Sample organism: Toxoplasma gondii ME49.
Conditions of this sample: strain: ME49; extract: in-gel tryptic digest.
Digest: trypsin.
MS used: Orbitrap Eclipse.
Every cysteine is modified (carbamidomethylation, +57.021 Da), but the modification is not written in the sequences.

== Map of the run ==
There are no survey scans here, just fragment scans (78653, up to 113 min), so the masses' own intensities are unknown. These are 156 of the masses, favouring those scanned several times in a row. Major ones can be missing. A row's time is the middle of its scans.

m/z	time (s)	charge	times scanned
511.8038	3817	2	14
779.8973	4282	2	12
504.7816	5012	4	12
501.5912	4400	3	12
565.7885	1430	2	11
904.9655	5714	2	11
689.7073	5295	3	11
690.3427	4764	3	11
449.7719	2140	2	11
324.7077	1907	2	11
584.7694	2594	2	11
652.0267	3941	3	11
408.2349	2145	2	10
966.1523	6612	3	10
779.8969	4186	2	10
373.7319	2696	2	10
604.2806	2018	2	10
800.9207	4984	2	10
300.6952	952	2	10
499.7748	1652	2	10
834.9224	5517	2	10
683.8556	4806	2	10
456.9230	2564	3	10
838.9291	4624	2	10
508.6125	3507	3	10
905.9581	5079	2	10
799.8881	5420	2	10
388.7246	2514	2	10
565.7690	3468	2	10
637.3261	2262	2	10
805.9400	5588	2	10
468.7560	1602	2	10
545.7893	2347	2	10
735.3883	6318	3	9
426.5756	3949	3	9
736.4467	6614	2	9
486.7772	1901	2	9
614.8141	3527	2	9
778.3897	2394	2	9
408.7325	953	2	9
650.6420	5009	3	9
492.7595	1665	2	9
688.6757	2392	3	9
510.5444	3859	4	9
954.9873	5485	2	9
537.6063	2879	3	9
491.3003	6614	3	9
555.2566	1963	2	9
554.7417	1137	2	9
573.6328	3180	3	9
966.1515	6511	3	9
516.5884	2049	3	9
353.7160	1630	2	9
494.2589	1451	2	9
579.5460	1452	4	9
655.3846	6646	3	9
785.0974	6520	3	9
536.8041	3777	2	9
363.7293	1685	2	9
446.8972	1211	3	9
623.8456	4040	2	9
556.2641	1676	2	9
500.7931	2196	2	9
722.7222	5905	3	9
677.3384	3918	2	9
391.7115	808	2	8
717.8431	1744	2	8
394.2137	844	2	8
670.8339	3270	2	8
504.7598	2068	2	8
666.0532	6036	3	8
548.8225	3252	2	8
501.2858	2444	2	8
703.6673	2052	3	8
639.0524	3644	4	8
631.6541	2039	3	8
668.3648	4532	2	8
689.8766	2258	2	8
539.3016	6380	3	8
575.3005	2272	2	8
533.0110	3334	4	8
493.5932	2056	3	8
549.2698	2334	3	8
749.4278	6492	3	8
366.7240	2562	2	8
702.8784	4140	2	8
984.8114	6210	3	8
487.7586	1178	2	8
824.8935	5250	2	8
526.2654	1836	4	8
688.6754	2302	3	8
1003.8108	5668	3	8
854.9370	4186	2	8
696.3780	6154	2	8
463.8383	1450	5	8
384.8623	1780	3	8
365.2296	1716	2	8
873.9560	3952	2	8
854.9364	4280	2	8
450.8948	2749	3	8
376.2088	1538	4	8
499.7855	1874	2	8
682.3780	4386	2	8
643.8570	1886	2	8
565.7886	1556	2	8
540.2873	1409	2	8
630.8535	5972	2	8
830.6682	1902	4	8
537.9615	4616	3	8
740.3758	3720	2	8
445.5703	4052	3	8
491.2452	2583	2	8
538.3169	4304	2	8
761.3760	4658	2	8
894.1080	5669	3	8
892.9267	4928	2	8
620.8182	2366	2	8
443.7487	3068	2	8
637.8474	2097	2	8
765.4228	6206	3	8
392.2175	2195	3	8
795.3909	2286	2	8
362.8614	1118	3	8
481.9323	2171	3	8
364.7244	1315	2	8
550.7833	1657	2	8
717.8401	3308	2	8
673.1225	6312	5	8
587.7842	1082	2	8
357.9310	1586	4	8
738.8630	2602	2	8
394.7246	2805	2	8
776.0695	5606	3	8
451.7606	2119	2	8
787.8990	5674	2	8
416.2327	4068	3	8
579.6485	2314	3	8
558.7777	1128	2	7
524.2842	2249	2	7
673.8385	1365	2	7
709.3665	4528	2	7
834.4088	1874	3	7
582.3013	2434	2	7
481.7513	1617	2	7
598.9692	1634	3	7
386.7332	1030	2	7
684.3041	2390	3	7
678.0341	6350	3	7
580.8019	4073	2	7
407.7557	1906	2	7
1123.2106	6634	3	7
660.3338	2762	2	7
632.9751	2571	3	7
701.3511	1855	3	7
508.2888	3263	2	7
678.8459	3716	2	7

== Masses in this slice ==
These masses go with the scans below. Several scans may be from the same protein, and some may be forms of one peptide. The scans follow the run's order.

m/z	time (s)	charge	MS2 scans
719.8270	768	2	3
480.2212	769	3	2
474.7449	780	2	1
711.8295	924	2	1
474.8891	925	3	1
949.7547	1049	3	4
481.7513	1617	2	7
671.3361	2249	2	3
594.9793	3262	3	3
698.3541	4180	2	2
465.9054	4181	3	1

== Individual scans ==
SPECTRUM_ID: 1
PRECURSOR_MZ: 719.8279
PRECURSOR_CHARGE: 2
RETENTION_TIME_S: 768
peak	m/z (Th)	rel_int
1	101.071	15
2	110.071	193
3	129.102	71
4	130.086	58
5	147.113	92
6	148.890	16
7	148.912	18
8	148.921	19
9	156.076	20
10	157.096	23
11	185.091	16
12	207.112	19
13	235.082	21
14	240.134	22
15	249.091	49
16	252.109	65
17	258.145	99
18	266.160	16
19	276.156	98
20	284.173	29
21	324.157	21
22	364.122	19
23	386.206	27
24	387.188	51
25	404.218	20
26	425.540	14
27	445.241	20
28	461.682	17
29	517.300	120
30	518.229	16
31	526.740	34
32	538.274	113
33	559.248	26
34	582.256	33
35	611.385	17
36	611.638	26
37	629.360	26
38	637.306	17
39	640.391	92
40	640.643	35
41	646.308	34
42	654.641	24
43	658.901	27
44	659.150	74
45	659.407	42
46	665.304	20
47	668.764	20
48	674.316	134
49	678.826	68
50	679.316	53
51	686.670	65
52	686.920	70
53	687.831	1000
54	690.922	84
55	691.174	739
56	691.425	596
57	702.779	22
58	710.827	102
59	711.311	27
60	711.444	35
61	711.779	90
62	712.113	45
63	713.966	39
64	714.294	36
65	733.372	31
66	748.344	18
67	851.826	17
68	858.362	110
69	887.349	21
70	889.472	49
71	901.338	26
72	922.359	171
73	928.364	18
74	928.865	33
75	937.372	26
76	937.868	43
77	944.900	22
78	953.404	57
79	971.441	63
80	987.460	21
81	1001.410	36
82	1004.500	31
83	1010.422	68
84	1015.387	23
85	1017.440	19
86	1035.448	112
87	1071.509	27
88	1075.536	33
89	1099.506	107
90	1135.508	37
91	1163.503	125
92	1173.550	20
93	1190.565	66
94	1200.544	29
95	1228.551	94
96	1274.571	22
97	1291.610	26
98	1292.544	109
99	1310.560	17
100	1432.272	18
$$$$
Peak labels: 101.071 -> imm(Q), 129.102 -> y(1)-H2O, 130.086 -> y(1)-NH3, 147.113 -> y(1), 185.091 -> b(2)-CH4SO, 249.091 -> b(2), 258.145 -> y(2)-H2O, 276.156 -> y(2), 364.122 -> b(3), 386.206 -> y(3)-H2O, 387.188 -> y(3)-NH3, 404.218 -> y(3), 445.241 -> y(7)++, 461.682 -> b(8)++, 517.300 -> y(4), 518.229 -> b(9)++, 538.274 -> y(9)++, 582.256 -> b(10)++, 637.306 -> y(11)-H2O++, 646.308 -> y(11)++, 687.831 -> prec-CH4SO++, 710.827 -> prec-H2O++, 711.311 -> prec-NH3++, 733.372 -> y(6), 858.362 -> b(8)-CH4SO, 889.472 -> y(7), 922.359 -> b(8), 971.441 -> b(9)-CH4SO, 987.460 -> y(8)-NH3, 1004.500 -> y(8), 1017.440 -> b(9)-H2O, 1035.448 -> b(9), 1075.536 -> y(9), 1099.506 -> b(10)-CH4SO, 1135.508 -> a(10), 1163.503 -> b(10), 1173.550 -> y(10)-NH3, 1190.565 -> y(10), 1228.551 -> b(11)-CH4SO, 1274.571 -> y(11)-NH3, 1291.610 -> y(11), 1292.544 -> b(11)
Top hit: M[Oxidation]TDADRTDLQEK
Confidence: very strong
Also possible: nothing close

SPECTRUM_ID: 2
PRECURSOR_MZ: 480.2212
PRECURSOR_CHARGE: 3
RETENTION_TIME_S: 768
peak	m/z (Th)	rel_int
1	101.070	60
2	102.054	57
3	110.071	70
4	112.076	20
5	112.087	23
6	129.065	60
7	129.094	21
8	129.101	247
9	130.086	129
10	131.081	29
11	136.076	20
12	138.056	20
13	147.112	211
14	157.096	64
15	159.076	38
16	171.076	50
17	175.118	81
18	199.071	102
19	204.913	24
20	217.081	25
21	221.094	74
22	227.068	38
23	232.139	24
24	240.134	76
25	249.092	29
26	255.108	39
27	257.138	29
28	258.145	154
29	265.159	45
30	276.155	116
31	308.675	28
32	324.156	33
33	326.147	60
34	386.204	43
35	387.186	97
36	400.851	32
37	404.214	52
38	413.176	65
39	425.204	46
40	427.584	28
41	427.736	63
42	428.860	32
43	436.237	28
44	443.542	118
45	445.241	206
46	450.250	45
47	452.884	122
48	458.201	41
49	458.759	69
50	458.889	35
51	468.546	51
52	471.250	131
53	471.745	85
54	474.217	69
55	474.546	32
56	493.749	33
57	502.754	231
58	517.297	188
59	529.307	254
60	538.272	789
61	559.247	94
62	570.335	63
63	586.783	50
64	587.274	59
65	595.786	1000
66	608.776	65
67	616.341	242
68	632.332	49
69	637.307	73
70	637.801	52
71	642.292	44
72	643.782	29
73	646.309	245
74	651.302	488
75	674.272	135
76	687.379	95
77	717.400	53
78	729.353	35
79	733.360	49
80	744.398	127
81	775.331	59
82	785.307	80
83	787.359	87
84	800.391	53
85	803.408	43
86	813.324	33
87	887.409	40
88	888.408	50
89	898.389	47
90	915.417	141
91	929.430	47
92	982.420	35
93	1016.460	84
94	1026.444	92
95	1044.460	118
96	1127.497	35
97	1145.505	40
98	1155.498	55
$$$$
The same neutral mass as scan 1, in a different charge state and at about the same time. Recurring here: that scan's b(2), y(1), y(2), y(3), y(4), y(7)++, y(9)++ and y(11)++.
Peak labels: 101.070 -> imm(Q), 102.054 -> imm(E), 112.087 -> imm(R-NH3), 129.101 -> y(1)-H2O, 130.086 -> y(1)-NH3, 147.112 -> y(1), 199.071 -> internal-TD-H2O, 217.081 -> internal-TD, 221.094 -> a(2), 249.092 -> b(2), 258.145 -> y(2)-H2O, 276.155 -> y(2), 386.204 -> y(3)-H2O, 387.186 -> y(3)-NH3, 404.214 -> y(3), 436.237 -> y(7)-H2O++, 445.241 -> y(7)++, 458.201 -> internal-DADR, 458.889 -> prec-CH4SO+++, 474.217 -> prec-H2O+++, 474.546 -> prec-NH3+++, 493.749 -> y(8)-H2O++, 502.754 -> y(8)++, 517.297 -> y(4), 538.272 -> y(9)++, 586.783 -> y(10)-H2O++, 587.274 -> y(10)-NH3++, 595.786 -> y(10)++, 637.307 -> y(11)-H2O++, 637.801 -> y(11)-NH3++, 646.309 -> y(11)++
Top hit: M[Oxidation]TDADRTDLQEK
Confidence: very strong
Also possible: nothing close
Further peaks fit a co-eluting peptide: GGTGASPVTGR, charge 2, m/z 480.25; its peaks: 175.118 -> y(1), 232.139 -> y(2), 529.307 -> y(5), 616.341 -> y(6), 687.379 -> y(7), 744.398 -> y(8)

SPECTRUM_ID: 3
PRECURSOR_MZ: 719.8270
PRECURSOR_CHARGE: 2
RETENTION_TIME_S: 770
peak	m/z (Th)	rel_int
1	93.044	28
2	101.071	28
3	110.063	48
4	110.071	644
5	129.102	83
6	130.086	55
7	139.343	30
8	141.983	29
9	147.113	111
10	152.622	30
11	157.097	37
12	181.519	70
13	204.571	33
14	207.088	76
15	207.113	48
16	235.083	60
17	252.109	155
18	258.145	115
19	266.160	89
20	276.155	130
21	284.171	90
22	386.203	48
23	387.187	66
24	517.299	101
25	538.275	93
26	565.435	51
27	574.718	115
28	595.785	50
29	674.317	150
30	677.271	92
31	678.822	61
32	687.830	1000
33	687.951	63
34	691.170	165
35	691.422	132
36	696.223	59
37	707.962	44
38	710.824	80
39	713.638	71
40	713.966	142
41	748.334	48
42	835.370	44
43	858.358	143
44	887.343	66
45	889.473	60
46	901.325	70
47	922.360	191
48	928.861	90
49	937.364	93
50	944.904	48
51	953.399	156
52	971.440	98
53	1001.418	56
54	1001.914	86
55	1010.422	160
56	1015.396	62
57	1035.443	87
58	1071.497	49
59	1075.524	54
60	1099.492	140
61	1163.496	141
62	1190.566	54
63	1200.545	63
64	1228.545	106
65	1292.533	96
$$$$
The same precursor as scan 1 and at about the same time. Shared peaks include scan 1's b(11), y(1), y(2), y(4), y(7), y(9), y(9)++ and y(10).
Peak labels: 101.071 -> imm(Q), 129.102 -> y(1)-H2O, 130.086 -> y(1)-NH3, 147.113 -> y(1), 258.145 -> y(2)-H2O, 276.155 -> y(2), 386.203 -> y(3)-H2O, 387.187 -> y(3)-NH3, 517.299 -> y(4), 538.275 -> y(9)++, 595.785 -> y(10)++, 687.830 -> prec-CH4SO++, 710.824 -> prec-H2O++, 858.358 -> b(8)-CH4SO, 889.473 -> y(7), 922.360 -> b(8), 971.440 -> b(9)-CH4SO, 1035.443 -> b(9), 1075.524 -> y(9), 1163.496 -> b(10), 1190.566 -> y(10), 1228.545 -> b(11)-CH4SO, 1292.533 -> b(11)
Top hit: M[Oxidation]TDADRTDLQEK
Confidence: very strong
Also possible: nothing close

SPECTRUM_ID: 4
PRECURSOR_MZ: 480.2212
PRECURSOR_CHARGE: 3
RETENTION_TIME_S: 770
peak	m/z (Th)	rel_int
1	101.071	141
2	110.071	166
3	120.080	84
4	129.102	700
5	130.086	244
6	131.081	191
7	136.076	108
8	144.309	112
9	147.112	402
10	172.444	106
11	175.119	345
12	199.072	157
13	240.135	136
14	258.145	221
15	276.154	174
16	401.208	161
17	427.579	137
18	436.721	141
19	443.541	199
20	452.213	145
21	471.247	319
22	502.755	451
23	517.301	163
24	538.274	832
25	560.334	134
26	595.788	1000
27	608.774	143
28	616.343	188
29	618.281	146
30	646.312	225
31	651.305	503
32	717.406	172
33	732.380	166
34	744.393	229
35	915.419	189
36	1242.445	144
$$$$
Same precursor as scan 2 and at about the same time. Recurring here: scan 2's y(1), y(2), y(4), y(8)++, y(9)++, y(10)++ and y(11)++.
Peak labels: 101.071 -> imm(Q), 129.102 -> y(1)-H2O, 130.086 -> y(1)-NH3, 147.112 -> y(1), 258.145 -> y(2)-H2O, 276.154 -> y(2), 502.755 -> y(8)++, 517.301 -> y(4), 538.274 -> y(9)++, 595.788 -> y(10)++, 646.312 -> y(11)++
Top hit: M[Oxidation]TDADRTDLQEK
Confidence: very strong
Also possible: nothing close

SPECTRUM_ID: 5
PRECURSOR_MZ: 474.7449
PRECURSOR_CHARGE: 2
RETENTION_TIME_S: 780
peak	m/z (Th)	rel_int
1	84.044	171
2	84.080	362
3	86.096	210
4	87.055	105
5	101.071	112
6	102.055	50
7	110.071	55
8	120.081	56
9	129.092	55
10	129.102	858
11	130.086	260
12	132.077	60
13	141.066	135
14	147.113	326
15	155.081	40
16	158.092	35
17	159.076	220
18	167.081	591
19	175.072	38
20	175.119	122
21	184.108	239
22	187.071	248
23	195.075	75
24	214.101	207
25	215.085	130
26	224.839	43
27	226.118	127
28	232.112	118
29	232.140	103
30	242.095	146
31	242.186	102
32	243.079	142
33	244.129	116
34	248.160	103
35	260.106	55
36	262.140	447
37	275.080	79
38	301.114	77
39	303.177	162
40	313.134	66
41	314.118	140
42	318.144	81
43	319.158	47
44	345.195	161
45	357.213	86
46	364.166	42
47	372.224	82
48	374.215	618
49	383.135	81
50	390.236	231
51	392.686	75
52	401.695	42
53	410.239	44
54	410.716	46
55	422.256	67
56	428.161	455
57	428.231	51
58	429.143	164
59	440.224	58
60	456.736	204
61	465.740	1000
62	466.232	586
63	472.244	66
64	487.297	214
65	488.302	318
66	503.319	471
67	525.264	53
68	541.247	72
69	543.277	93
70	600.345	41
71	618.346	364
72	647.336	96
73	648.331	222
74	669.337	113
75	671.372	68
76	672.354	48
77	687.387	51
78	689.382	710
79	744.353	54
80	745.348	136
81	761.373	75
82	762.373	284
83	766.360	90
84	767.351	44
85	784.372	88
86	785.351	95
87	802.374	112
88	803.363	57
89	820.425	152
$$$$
Peak labels: 84.044 -> imm(Q-NH3), 84.080 -> imm(K-NH3), 86.096 -> imm(L/I), 101.071 -> a(1), 129.102 -> y(1)-H2O, 130.086 -> y(1)-NH3, 147.113 -> y(1), 159.076 -> internal-AD-CO, 187.071 -> internal-AD, 232.112 -> a(2), 242.095 -> b(2)-H2O, 242.186 -> internal-LK, 243.079 -> b(2)-NH3, 244.129 -> y(2)-H2O, 260.106 -> b(2), 262.140 -> y(2), 313.134 -> b(3)-H2O, 314.118 -> b(3)-NH3, 345.195 -> y(6)++, 357.213 -> internal-DLK, 372.224 -> y(3)-H2O, 390.236 -> y(3), 392.686 -> b(7)-H2O++, 401.695 -> b(7)++, 410.716 -> y(7)++, 428.161 -> b(4)-H2O, 429.143 -> b(4)-NH3, 465.740 -> prec-H2O++, 466.232 -> prec-NH3++, 472.244 -> internal-DLKD, 503.319 -> y(4), 541.247 -> b(5)-H2O, 618.346 -> y(5), 669.337 -> b(6)-H2O, 671.372 -> y(6)-H2O, 672.354 -> y(6)-NH3, 689.382 -> y(6), 784.372 -> b(7)-H2O, 785.351 -> b(7)-NH3, 802.374 -> b(7), 820.425 -> y(7)
Top hit: QMADLKDK
Confidence: very strong
Also possible: nothing close

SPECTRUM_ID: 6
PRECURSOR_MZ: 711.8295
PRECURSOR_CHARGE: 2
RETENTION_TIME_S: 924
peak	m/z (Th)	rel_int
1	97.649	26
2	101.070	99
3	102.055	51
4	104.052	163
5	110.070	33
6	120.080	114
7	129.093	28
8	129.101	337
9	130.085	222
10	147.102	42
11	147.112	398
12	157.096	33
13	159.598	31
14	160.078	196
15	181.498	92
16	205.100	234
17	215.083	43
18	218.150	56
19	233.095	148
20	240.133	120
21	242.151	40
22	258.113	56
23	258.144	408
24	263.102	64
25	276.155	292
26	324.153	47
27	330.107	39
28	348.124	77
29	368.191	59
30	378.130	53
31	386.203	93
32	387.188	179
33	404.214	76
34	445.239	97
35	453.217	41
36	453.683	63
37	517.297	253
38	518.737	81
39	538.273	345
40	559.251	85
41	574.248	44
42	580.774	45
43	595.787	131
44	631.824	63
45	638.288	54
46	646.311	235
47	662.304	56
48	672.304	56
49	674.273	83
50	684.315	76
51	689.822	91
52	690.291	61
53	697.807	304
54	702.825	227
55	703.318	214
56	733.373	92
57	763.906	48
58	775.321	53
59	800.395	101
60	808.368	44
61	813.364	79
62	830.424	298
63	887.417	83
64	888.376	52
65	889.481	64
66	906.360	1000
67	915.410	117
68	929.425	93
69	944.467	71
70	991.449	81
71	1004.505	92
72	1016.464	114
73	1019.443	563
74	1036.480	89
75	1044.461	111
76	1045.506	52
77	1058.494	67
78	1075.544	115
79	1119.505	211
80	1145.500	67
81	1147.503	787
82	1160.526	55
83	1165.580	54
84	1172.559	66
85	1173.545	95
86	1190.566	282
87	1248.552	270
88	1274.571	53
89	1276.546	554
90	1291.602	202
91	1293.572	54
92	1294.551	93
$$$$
Relative to scan 3, this peptide measures about 15.99 Da lighter. The peaks in common include that scan's y(1), y(2), y(4), y(7), y(9), y(9)++, y(10) and y(10)++. Moved by the same mass: that scan's b(8) to 906.360, b(9) to 1019.443, b(10) to 1147.503, b(11) to 1276.546.
Peak labels: 101.070 -> imm(Q), 102.055 -> imm(E), 104.052 -> imm(M), 129.101 -> y(1)-H2O, 130.085 -> y(1)-NH3, 147.112 -> y(1), 205.100 -> a(2), 215.083 -> b(2)-H2O, 233.095 -> b(2), 242.151 -> internal-LQ, 258.144 -> y(2)-H2O, 276.155 -> y(2), 330.107 -> b(3)-H2O, 348.124 -> b(3), 386.203 -> y(3)-H2O, 387.188 -> y(3)-NH3, 404.214 -> y(3), 445.239 -> y(7)++, 453.683 -> b(8)++, 517.297 -> y(4), 538.273 -> y(9)++, 574.248 -> b(10)++, 595.787 -> y(10)++, 646.311 -> y(11)++, 690.291 -> b(6), 702.825 -> prec-H2O++, 703.318 -> prec-NH3++, 733.373 -> y(6), 889.481 -> y(7), 906.360 -> b(8), 991.449 -> a(9), 1004.505 -> y(8), 1019.443 -> b(9), 1075.544 -> y(9), 1119.505 -> a(10), 1147.503 -> b(10), 1172.559 -> y(10)-H2O, 1173.545 -> y(10)-NH3, 1190.566 -> y(10), 1248.552 -> a(11), 1274.571 -> y(11)-NH3, 1276.546 -> b(11), 1291.602 -> y(11)
Top hit: MTDADRTDLQEK
Confidence: very strong
Also possible: nothing close

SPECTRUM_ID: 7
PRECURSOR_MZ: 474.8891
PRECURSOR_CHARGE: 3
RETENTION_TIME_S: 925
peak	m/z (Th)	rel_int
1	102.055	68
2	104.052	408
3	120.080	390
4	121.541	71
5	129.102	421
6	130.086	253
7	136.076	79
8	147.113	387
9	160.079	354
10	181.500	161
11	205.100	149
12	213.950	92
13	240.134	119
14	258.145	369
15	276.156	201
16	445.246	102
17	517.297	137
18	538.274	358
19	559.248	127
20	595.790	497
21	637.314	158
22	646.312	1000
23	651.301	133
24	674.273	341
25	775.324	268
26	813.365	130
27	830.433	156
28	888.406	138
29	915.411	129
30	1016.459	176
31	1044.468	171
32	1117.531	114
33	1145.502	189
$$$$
Same neutral mass as scan 6, in a different charge state and at about the same time. Recurring here: that scan's y(1), y(2), y(4), y(7)++, y(9)++, y(10)++ and y(11)++.
Peak labels: 102.055 -> imm(E), 104.052 -> imm(M), 129.102 -> y(1)-H2O, 130.086 -> y(1)-NH3, 147.113 -> y(1), 205.100 -> a(2), 258.145 -> y(2)-H2O, 276.156 -> y(2), 445.246 -> y(7)++, 517.297 -> y(4), 538.274 -> y(9)++, 595.790 -> y(10)++, 637.314 -> y(11)-H2O++, 646.312 -> y(11)++
Top hit: MTDADRTDLQEK
Confidence: very strong
Also possible: nothing close

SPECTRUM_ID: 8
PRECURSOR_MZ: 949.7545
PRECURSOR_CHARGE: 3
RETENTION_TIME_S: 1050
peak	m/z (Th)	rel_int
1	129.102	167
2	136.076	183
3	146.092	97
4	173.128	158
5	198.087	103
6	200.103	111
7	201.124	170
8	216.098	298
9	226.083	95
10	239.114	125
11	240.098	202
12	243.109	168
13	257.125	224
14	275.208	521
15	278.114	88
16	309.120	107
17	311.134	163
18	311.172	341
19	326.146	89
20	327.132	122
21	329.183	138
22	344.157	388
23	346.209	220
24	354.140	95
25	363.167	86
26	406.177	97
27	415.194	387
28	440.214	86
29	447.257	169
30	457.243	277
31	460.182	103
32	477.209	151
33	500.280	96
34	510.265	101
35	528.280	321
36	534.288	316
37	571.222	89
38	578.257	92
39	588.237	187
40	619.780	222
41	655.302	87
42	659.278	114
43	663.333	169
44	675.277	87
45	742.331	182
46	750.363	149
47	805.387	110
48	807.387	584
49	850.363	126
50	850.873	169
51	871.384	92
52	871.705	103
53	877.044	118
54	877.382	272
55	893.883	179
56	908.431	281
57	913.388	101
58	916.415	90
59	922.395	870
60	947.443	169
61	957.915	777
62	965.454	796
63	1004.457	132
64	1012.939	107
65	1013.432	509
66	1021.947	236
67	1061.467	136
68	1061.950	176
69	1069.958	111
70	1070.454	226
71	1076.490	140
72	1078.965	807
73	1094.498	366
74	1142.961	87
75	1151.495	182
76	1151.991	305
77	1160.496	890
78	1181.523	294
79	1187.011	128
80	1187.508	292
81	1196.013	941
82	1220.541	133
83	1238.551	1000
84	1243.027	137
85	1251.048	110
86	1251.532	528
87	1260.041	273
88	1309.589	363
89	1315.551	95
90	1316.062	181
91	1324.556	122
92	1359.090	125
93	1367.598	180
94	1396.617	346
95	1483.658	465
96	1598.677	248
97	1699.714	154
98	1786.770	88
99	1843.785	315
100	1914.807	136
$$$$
Peak labels: 129.102 -> y(1)-H2O, 136.076 -> imm(Y), 173.128 -> a(2), 198.087 -> internal-SQ-H2O, 200.103 -> internal-QA, 201.124 -> b(2), 216.098 -> internal-SQ, 243.109 -> internal-NQ, 257.125 -> internal-QQ, 275.208 -> y(2), 278.114 -> internal-YN, 311.172 -> b(3)-H2O, 326.146 -> internal-SQQ-H2O, 329.183 -> b(3), 344.157 -> internal-SQQ, 363.167 -> internal-QAY, 415.194 -> internal-SQQA, 440.214 -> b(4)-NH3, 447.257 -> y(4), 457.243 -> b(4), 477.209 -> internal-QAYN, 500.280 -> a(5), 510.265 -> b(5)-H2O, 528.280 -> b(5), 534.288 -> y(5), 619.780 -> y(13)++, 655.302 -> y(14)++, 663.333 -> y(6), 742.331 -> y(16)++, 750.363 -> y(7), 805.387 -> b(7), 807.387 -> y(8), 850.363 -> y(18)++, 893.883 -> y(19)++, 908.431 -> y(9), 913.388 -> y(20)-H2O++, 916.415 -> b(8)-NH3, 922.395 -> y(20)++, 947.443 -> y(10)-H2O, 957.915 -> y(21)++, 965.454 -> y(10), 1012.939 -> y(22)-H2O++, 1013.432 -> y(22)-NH3++, 1021.947 -> y(22)++, 1069.958 -> y(23)-H2O++, 1070.454 -> y(23)-NH3++, 1076.490 -> y(11)-H2O, 1078.965 -> y(23)++, 1094.498 -> y(11), 1151.495 -> y(24)-H2O++, 1151.991 -> y(24)-NH3++, 1160.496 -> y(24)++, 1181.523 -> y(12), 1187.011 -> y(25)-H2O++, 1187.508 -> y(25)-NH3++, 1196.013 -> y(25)++, 1220.541 -> y(13)-H2O, 1238.551 -> y(13), 1251.048 -> y(26)-H2O++, 1251.532 -> y(26)-NH3++, 1260.041 -> y(26)++, 1309.589 -> y(14), 1315.551 -> y(27)-NH3++, 1316.062 -> y(27)-NH3++ iso1, 1359.090 -> y(28)-NH3++, 1367.598 -> y(28)++, 1396.617 -> y(15), 1483.658 -> y(16), 1598.677 -> y(17), 1699.714 -> y(18), 1786.770 -> y(19), 1843.785 -> y(20), 1914.807 -> y(21)
Top hit: ISQQAYNQAGSTDSSAGSEGTGSESGDKK
Confidence: very strong
Also possible: nothing close

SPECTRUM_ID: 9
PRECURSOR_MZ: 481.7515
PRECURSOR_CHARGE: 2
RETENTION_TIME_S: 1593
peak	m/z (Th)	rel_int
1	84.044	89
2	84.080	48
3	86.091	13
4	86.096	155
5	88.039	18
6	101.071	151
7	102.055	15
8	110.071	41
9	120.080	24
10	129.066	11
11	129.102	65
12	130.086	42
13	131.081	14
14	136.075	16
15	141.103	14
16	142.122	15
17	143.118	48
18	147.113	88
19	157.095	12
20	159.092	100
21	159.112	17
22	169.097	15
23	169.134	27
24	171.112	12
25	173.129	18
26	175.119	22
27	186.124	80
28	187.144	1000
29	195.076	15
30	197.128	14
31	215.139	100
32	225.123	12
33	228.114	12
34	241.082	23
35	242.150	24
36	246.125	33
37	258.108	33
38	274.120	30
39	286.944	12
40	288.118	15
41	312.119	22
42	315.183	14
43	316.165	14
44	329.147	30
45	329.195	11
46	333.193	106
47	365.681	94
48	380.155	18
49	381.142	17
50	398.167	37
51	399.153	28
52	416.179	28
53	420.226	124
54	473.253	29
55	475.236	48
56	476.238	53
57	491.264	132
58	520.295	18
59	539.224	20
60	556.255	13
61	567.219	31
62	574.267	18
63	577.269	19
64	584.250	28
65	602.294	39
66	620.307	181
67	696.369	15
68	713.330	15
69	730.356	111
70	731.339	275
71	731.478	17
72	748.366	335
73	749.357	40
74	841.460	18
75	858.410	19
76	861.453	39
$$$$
Peak labels: 84.044 -> imm(E-H2O), 84.080 -> imm(K-NH3), 86.096 -> imm(L/I), 101.071 -> imm(Q), 102.055 -> imm(E), 129.102 -> y(1)-H2O, 130.086 -> y(1)-NH3, 147.113 -> y(1), 159.092 -> imm(W), 187.144 -> a(2), 197.128 -> b(2)-H2O, 215.139 -> b(2), 242.150 -> internal-LQ, 246.125 -> internal-SW-CO, 258.108 -> internal-QE, 274.120 -> internal-SW, 288.118 -> internal-EAS, 315.183 -> y(2)-H2O, 316.165 -> y(2)-NH3, 329.147 -> internal-QEA, 333.193 -> y(2), 365.681 -> y(6)-H2O++, 416.179 -> internal-QEAS, 420.226 -> y(3), 473.253 -> y(4)-H2O, 491.264 -> y(4), 602.294 -> y(5)-H2O, 620.307 -> y(5), 730.356 -> y(6)-H2O, 731.339 -> y(6)-NH3, 748.366 -> y(6), 861.453 -> y(7)
Top hit: TLQEASWK
Confidence: very strong
Also possible: nothing close

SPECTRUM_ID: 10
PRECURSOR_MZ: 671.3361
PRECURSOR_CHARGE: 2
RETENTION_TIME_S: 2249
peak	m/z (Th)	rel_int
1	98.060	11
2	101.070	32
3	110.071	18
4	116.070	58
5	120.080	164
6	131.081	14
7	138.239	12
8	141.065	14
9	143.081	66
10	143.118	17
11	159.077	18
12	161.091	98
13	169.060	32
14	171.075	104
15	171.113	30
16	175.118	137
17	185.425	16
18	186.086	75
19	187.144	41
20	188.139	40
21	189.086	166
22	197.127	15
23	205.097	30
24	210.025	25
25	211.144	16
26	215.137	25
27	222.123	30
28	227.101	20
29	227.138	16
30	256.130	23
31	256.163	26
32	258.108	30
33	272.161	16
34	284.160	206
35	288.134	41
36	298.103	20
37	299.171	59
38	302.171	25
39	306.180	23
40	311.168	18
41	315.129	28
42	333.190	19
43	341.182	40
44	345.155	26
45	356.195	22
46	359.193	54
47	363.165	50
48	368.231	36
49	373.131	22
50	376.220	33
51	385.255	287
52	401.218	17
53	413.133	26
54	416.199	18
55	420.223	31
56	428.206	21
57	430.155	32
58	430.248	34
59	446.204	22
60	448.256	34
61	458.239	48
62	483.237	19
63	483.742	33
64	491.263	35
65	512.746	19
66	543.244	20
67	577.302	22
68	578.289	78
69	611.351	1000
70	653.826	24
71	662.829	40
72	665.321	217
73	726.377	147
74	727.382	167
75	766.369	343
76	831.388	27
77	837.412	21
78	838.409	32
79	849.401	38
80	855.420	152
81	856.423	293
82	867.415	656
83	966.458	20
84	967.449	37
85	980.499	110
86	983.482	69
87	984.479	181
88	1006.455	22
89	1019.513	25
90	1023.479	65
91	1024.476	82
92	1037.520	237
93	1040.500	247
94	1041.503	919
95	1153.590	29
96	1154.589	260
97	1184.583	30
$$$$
Peak labels: 101.070 -> imm(Q), 161.091 -> a(2), 171.075 -> b(2)-H2O, 175.118 -> y(1), 189.086 -> b(2), 272.161 -> internal-TLG, 284.160 -> b(3)-H2O, 299.171 -> internal-LGQ, 302.171 -> b(3), 315.129 -> internal-GQE, 341.182 -> b(4)-H2O, 359.193 -> b(4), 368.231 -> y(3)-NH3, 385.255 -> y(3), 430.155 -> internal-GQED, 483.237 -> y(8)-H2O++, 577.302 -> y(10)++, 611.351 -> y(5), 662.829 -> prec-NH3++, 726.377 -> y(6), 837.412 -> y(7)-H2O, 855.420 -> y(7), 966.458 -> y(8)-NH3, 983.482 -> y(8), 1023.479 -> y(9)-NH3, 1024.476 -> y(9)-NH3 iso1, 1040.500 -> y(9), 1153.590 -> y(10)
Top hit: STLGQEDPEPIR
Confidence: very strong
Also possible: nothing close
Further peaks fit a co-eluting peptide: GTFGLTTSSASASR, charge 2, m/z 671.84; its peaks: 159.077 -> b(2), 333.190 -> y(3), 363.165 -> b(4), 420.223 -> y(4), 578.289 -> y(6), 665.321 -> y(7), 766.369 -> y(8), 867.415 -> y(9), 980.499 -> y(10), 1037.520 -> y(11), 1184.583 -> y(12)

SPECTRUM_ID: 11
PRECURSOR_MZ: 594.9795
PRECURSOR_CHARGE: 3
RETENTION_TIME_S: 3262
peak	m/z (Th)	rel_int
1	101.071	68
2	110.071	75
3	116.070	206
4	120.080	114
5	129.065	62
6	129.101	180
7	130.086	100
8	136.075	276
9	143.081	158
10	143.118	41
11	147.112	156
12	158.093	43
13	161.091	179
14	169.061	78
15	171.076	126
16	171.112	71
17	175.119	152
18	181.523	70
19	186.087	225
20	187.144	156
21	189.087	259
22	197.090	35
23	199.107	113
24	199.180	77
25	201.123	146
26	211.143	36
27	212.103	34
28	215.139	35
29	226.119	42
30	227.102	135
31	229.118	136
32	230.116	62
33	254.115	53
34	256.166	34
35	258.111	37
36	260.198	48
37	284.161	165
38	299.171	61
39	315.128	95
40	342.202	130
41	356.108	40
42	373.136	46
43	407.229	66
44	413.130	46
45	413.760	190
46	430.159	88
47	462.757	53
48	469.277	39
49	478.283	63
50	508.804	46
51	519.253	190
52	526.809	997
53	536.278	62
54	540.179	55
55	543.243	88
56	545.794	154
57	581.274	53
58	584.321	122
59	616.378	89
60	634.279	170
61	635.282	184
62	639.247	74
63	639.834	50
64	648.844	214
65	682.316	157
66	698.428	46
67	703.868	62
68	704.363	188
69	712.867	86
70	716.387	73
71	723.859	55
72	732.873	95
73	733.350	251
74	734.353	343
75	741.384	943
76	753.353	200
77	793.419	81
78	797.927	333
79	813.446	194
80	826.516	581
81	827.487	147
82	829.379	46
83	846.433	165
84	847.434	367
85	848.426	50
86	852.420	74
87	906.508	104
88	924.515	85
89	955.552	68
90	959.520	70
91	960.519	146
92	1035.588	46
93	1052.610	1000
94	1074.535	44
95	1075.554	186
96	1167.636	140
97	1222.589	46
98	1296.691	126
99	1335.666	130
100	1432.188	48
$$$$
Against scan 10, the neutral mass is about 441.26 Da heavier. Recurring here: that scan's b(2). Shifted by that mass: that scan's y(1) to 616.378 (y(5) here), y(3) to 826.516 (y(7) here), y(5) to 1052.610 (y(9) here), y(6) to 1167.636 (y(10) here), y(7) to 1296.691 (y(11) here).
Peak labels: 101.071 -> imm(Q), 129.101 -> y(1)-H2O, 130.086 -> y(1)-NH3, 143.118 -> internal-LG-CO, 147.112 -> y(1), 158.093 -> internal-GQ-CO, 161.091 -> a(2), 171.076 -> b(2)-H2O, 171.112 -> internal-LG, 186.087 -> internal-GQ, 187.144 -> internal-TL-CO, 189.087 -> b(2), 199.107 -> internal-PE-CO, 211.143 -> internal-PI, 215.139 -> internal-TL, 227.102 -> internal-PE, 258.111 -> internal-QE, 260.198 -> y(2), 284.161 -> b(3)-H2O, 299.171 -> internal-LGQ, 315.128 -> internal-GQE, 373.136 -> internal-QED, 413.760 -> y(7)++, 430.159 -> internal-GQED, 469.277 -> y(8)-H2O++, 478.283 -> y(8)++, 526.809 -> y(9)++, 584.321 -> y(10)++, 616.378 -> y(5), 639.834 -> y(11)-H2O++, 648.844 -> y(11)++, 703.868 -> y(12)-H2O++, 704.363 -> y(12)-NH3++, 712.867 -> y(12)++, 732.873 -> y(13)-NH3++, 741.384 -> y(13)++, 797.927 -> y(14)++, 826.516 -> y(7), 955.552 -> y(8), 1035.588 -> y(9)-NH3, 1052.610 -> y(9), 1167.636 -> y(10), 1296.691 -> y(11)
Top hit: STLGQEDPEPIREALK
Confidence: very strong
Also possible: nothing close
Further peaks fit a co-eluting peptide: IDILVDQSER, charge 2, m/z 594.32; its peaks: 175.119 -> y(1), 229.118 -> b(2), 342.202 -> b(3), 519.253 -> y(4), 634.279 -> y(5), 733.350 -> y(6), 846.433 -> y(7), 959.520 -> y(8)

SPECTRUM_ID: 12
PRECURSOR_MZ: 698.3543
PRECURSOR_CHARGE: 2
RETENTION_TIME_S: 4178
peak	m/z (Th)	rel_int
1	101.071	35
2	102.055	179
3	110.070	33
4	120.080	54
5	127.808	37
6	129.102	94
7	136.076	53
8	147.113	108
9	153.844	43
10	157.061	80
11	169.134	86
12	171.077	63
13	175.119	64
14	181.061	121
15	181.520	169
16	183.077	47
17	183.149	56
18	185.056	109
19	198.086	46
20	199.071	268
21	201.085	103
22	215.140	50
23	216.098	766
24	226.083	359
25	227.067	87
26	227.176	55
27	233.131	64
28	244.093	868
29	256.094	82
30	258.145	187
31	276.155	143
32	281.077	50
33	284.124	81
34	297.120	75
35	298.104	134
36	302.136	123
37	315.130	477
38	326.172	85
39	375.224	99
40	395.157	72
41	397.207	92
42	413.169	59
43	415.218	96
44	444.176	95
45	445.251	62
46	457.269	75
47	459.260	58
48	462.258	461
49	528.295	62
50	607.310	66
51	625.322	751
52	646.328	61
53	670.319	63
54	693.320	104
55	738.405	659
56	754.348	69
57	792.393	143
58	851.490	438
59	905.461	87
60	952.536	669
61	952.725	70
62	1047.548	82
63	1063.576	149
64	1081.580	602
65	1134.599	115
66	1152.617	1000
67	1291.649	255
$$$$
Peak labels: 102.055 -> imm(E), 129.102 -> y(1)-H2O, 136.076 -> imm(Y), 147.113 -> y(1), 183.077 -> internal-EA-H2O, 201.085 -> internal-EA, 215.140 -> internal-TL, 216.098 -> a(2), 226.083 -> b(2)-H2O, 227.067 -> b(2)-NH3, 227.176 -> internal-LI, 244.093 -> b(2), 258.145 -> y(2)-H2O, 276.155 -> y(2), 284.124 -> internal-AET-H2O, 297.120 -> b(3)-H2O, 298.104 -> b(3)-NH3, 302.136 -> internal-AET, 315.130 -> b(3), 375.224 -> y(3), 415.218 -> internal-AETL, 444.176 -> b(4), 457.269 -> internal-ETLI, 462.258 -> y(4), 607.310 -> y(5)-H2O, 625.322 -> y(5), 738.405 -> y(6), 851.490 -> y(7), 952.536 -> y(8), 1063.576 -> y(9)-H2O, 1081.580 -> y(9), 1134.599 -> y(10)-H2O, 1152.617 -> y(10)
Top hit: NEAETLIYSVEK
Confidence: very strong
Also possible: nothing close

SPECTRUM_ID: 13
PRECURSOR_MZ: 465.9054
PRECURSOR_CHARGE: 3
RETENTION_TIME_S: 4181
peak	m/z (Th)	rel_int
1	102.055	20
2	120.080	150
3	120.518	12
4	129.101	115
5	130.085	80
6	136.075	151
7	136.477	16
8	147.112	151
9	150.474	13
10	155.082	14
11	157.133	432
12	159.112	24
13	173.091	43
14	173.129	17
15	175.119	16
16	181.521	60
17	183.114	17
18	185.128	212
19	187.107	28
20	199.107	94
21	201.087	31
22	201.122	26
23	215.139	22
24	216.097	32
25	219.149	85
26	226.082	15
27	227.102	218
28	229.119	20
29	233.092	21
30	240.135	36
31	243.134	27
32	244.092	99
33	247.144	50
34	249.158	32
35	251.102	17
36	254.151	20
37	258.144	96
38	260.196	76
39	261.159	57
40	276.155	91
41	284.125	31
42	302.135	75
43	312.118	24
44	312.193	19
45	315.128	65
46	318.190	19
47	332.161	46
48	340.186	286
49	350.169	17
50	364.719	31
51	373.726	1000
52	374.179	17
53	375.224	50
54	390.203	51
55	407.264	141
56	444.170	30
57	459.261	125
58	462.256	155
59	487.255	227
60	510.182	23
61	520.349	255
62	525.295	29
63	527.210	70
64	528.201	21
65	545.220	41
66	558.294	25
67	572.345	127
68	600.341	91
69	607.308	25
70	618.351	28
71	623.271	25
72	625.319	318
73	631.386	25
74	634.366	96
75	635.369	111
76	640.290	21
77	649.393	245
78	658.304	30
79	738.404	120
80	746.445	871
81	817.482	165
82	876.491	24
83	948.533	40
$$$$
The same neutral mass as scan 12, in a different charge state and at about the same time. Recurring here: scan 12's b(3), b(4), y(1), y(2), y(3), y(4), y(5) and y(6).
Peak labels: 102.055 -> imm(E), 129.101 -> y(1)-H2O, 130.085 -> y(1)-NH3, 136.075 -> imm(Y), 147.112 -> y(1), 216.097 -> a(2), 226.082 -> b(2)-H2O, 244.092 -> b(2), 258.144 -> y(2)-H2O, 276.155 -> y(2), 284.125 -> internal-AET-H2O, 302.135 -> internal-AET, 315.128 -> b(3), 332.161 -> internal-YSV-H2O, 350.169 -> internal-YSV, 375.224 -> y(3), 444.170 -> b(4), 462.256 -> y(4), 527.210 -> b(5)-H2O, 545.220 -> b(5), 607.308 -> y(5)-H2O, 625.319 -> y(5), 640.290 -> b(6)-H2O, 658.304 -> b(6), 738.404 -> y(6)
Top hit: NEAETLIYSVEK
Confidence: very strong
Also possible: nothing close

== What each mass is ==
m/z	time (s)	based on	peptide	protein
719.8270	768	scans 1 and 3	M[Oxidation]TDADRTDLQEK	Heat shock protein (A0A125YYP6)
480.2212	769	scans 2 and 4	M[Oxidation]TDADRTDLQEK	Heat shock protein (A0A125YYP6)
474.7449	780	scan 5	QMADLKDK	Heat shock protein (A0A125YYP6)
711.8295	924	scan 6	MTDADRTDLQEK	Heat shock protein (A0A125YYP6)
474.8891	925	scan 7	MTDADRTDLQEK	Heat shock protein (A0A125YYP6)
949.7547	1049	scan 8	ISQQAYNQAGSTDSSAGSEGTGSESGDKK	Heat shock protein (A0A125YYP6)
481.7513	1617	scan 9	TLQEASWK	Heat shock protein (A0A125YYP6)
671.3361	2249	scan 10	STLGQEDPEPIR	Heat shock protein (A0A125YYP6)
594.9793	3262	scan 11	STLGQEDPEPIREALK	Heat shock protein (A0A125YYP6)
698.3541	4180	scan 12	NEAETLIYSVEK	Heat shock protein (A0A125YYP6)
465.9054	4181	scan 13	NEAETLIYSVEK	Heat shock protein (A0A125YYP6)

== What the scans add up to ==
- Scans 1, 2, 3, 4, 5, 6, 7, 8, 9, 10, 11, 12 and 13: 7 peptides of Heat shock protein (TGME49_251780, A0A125YYP6). These scans cover residues 637-668 and 674-726 of its 728 residues.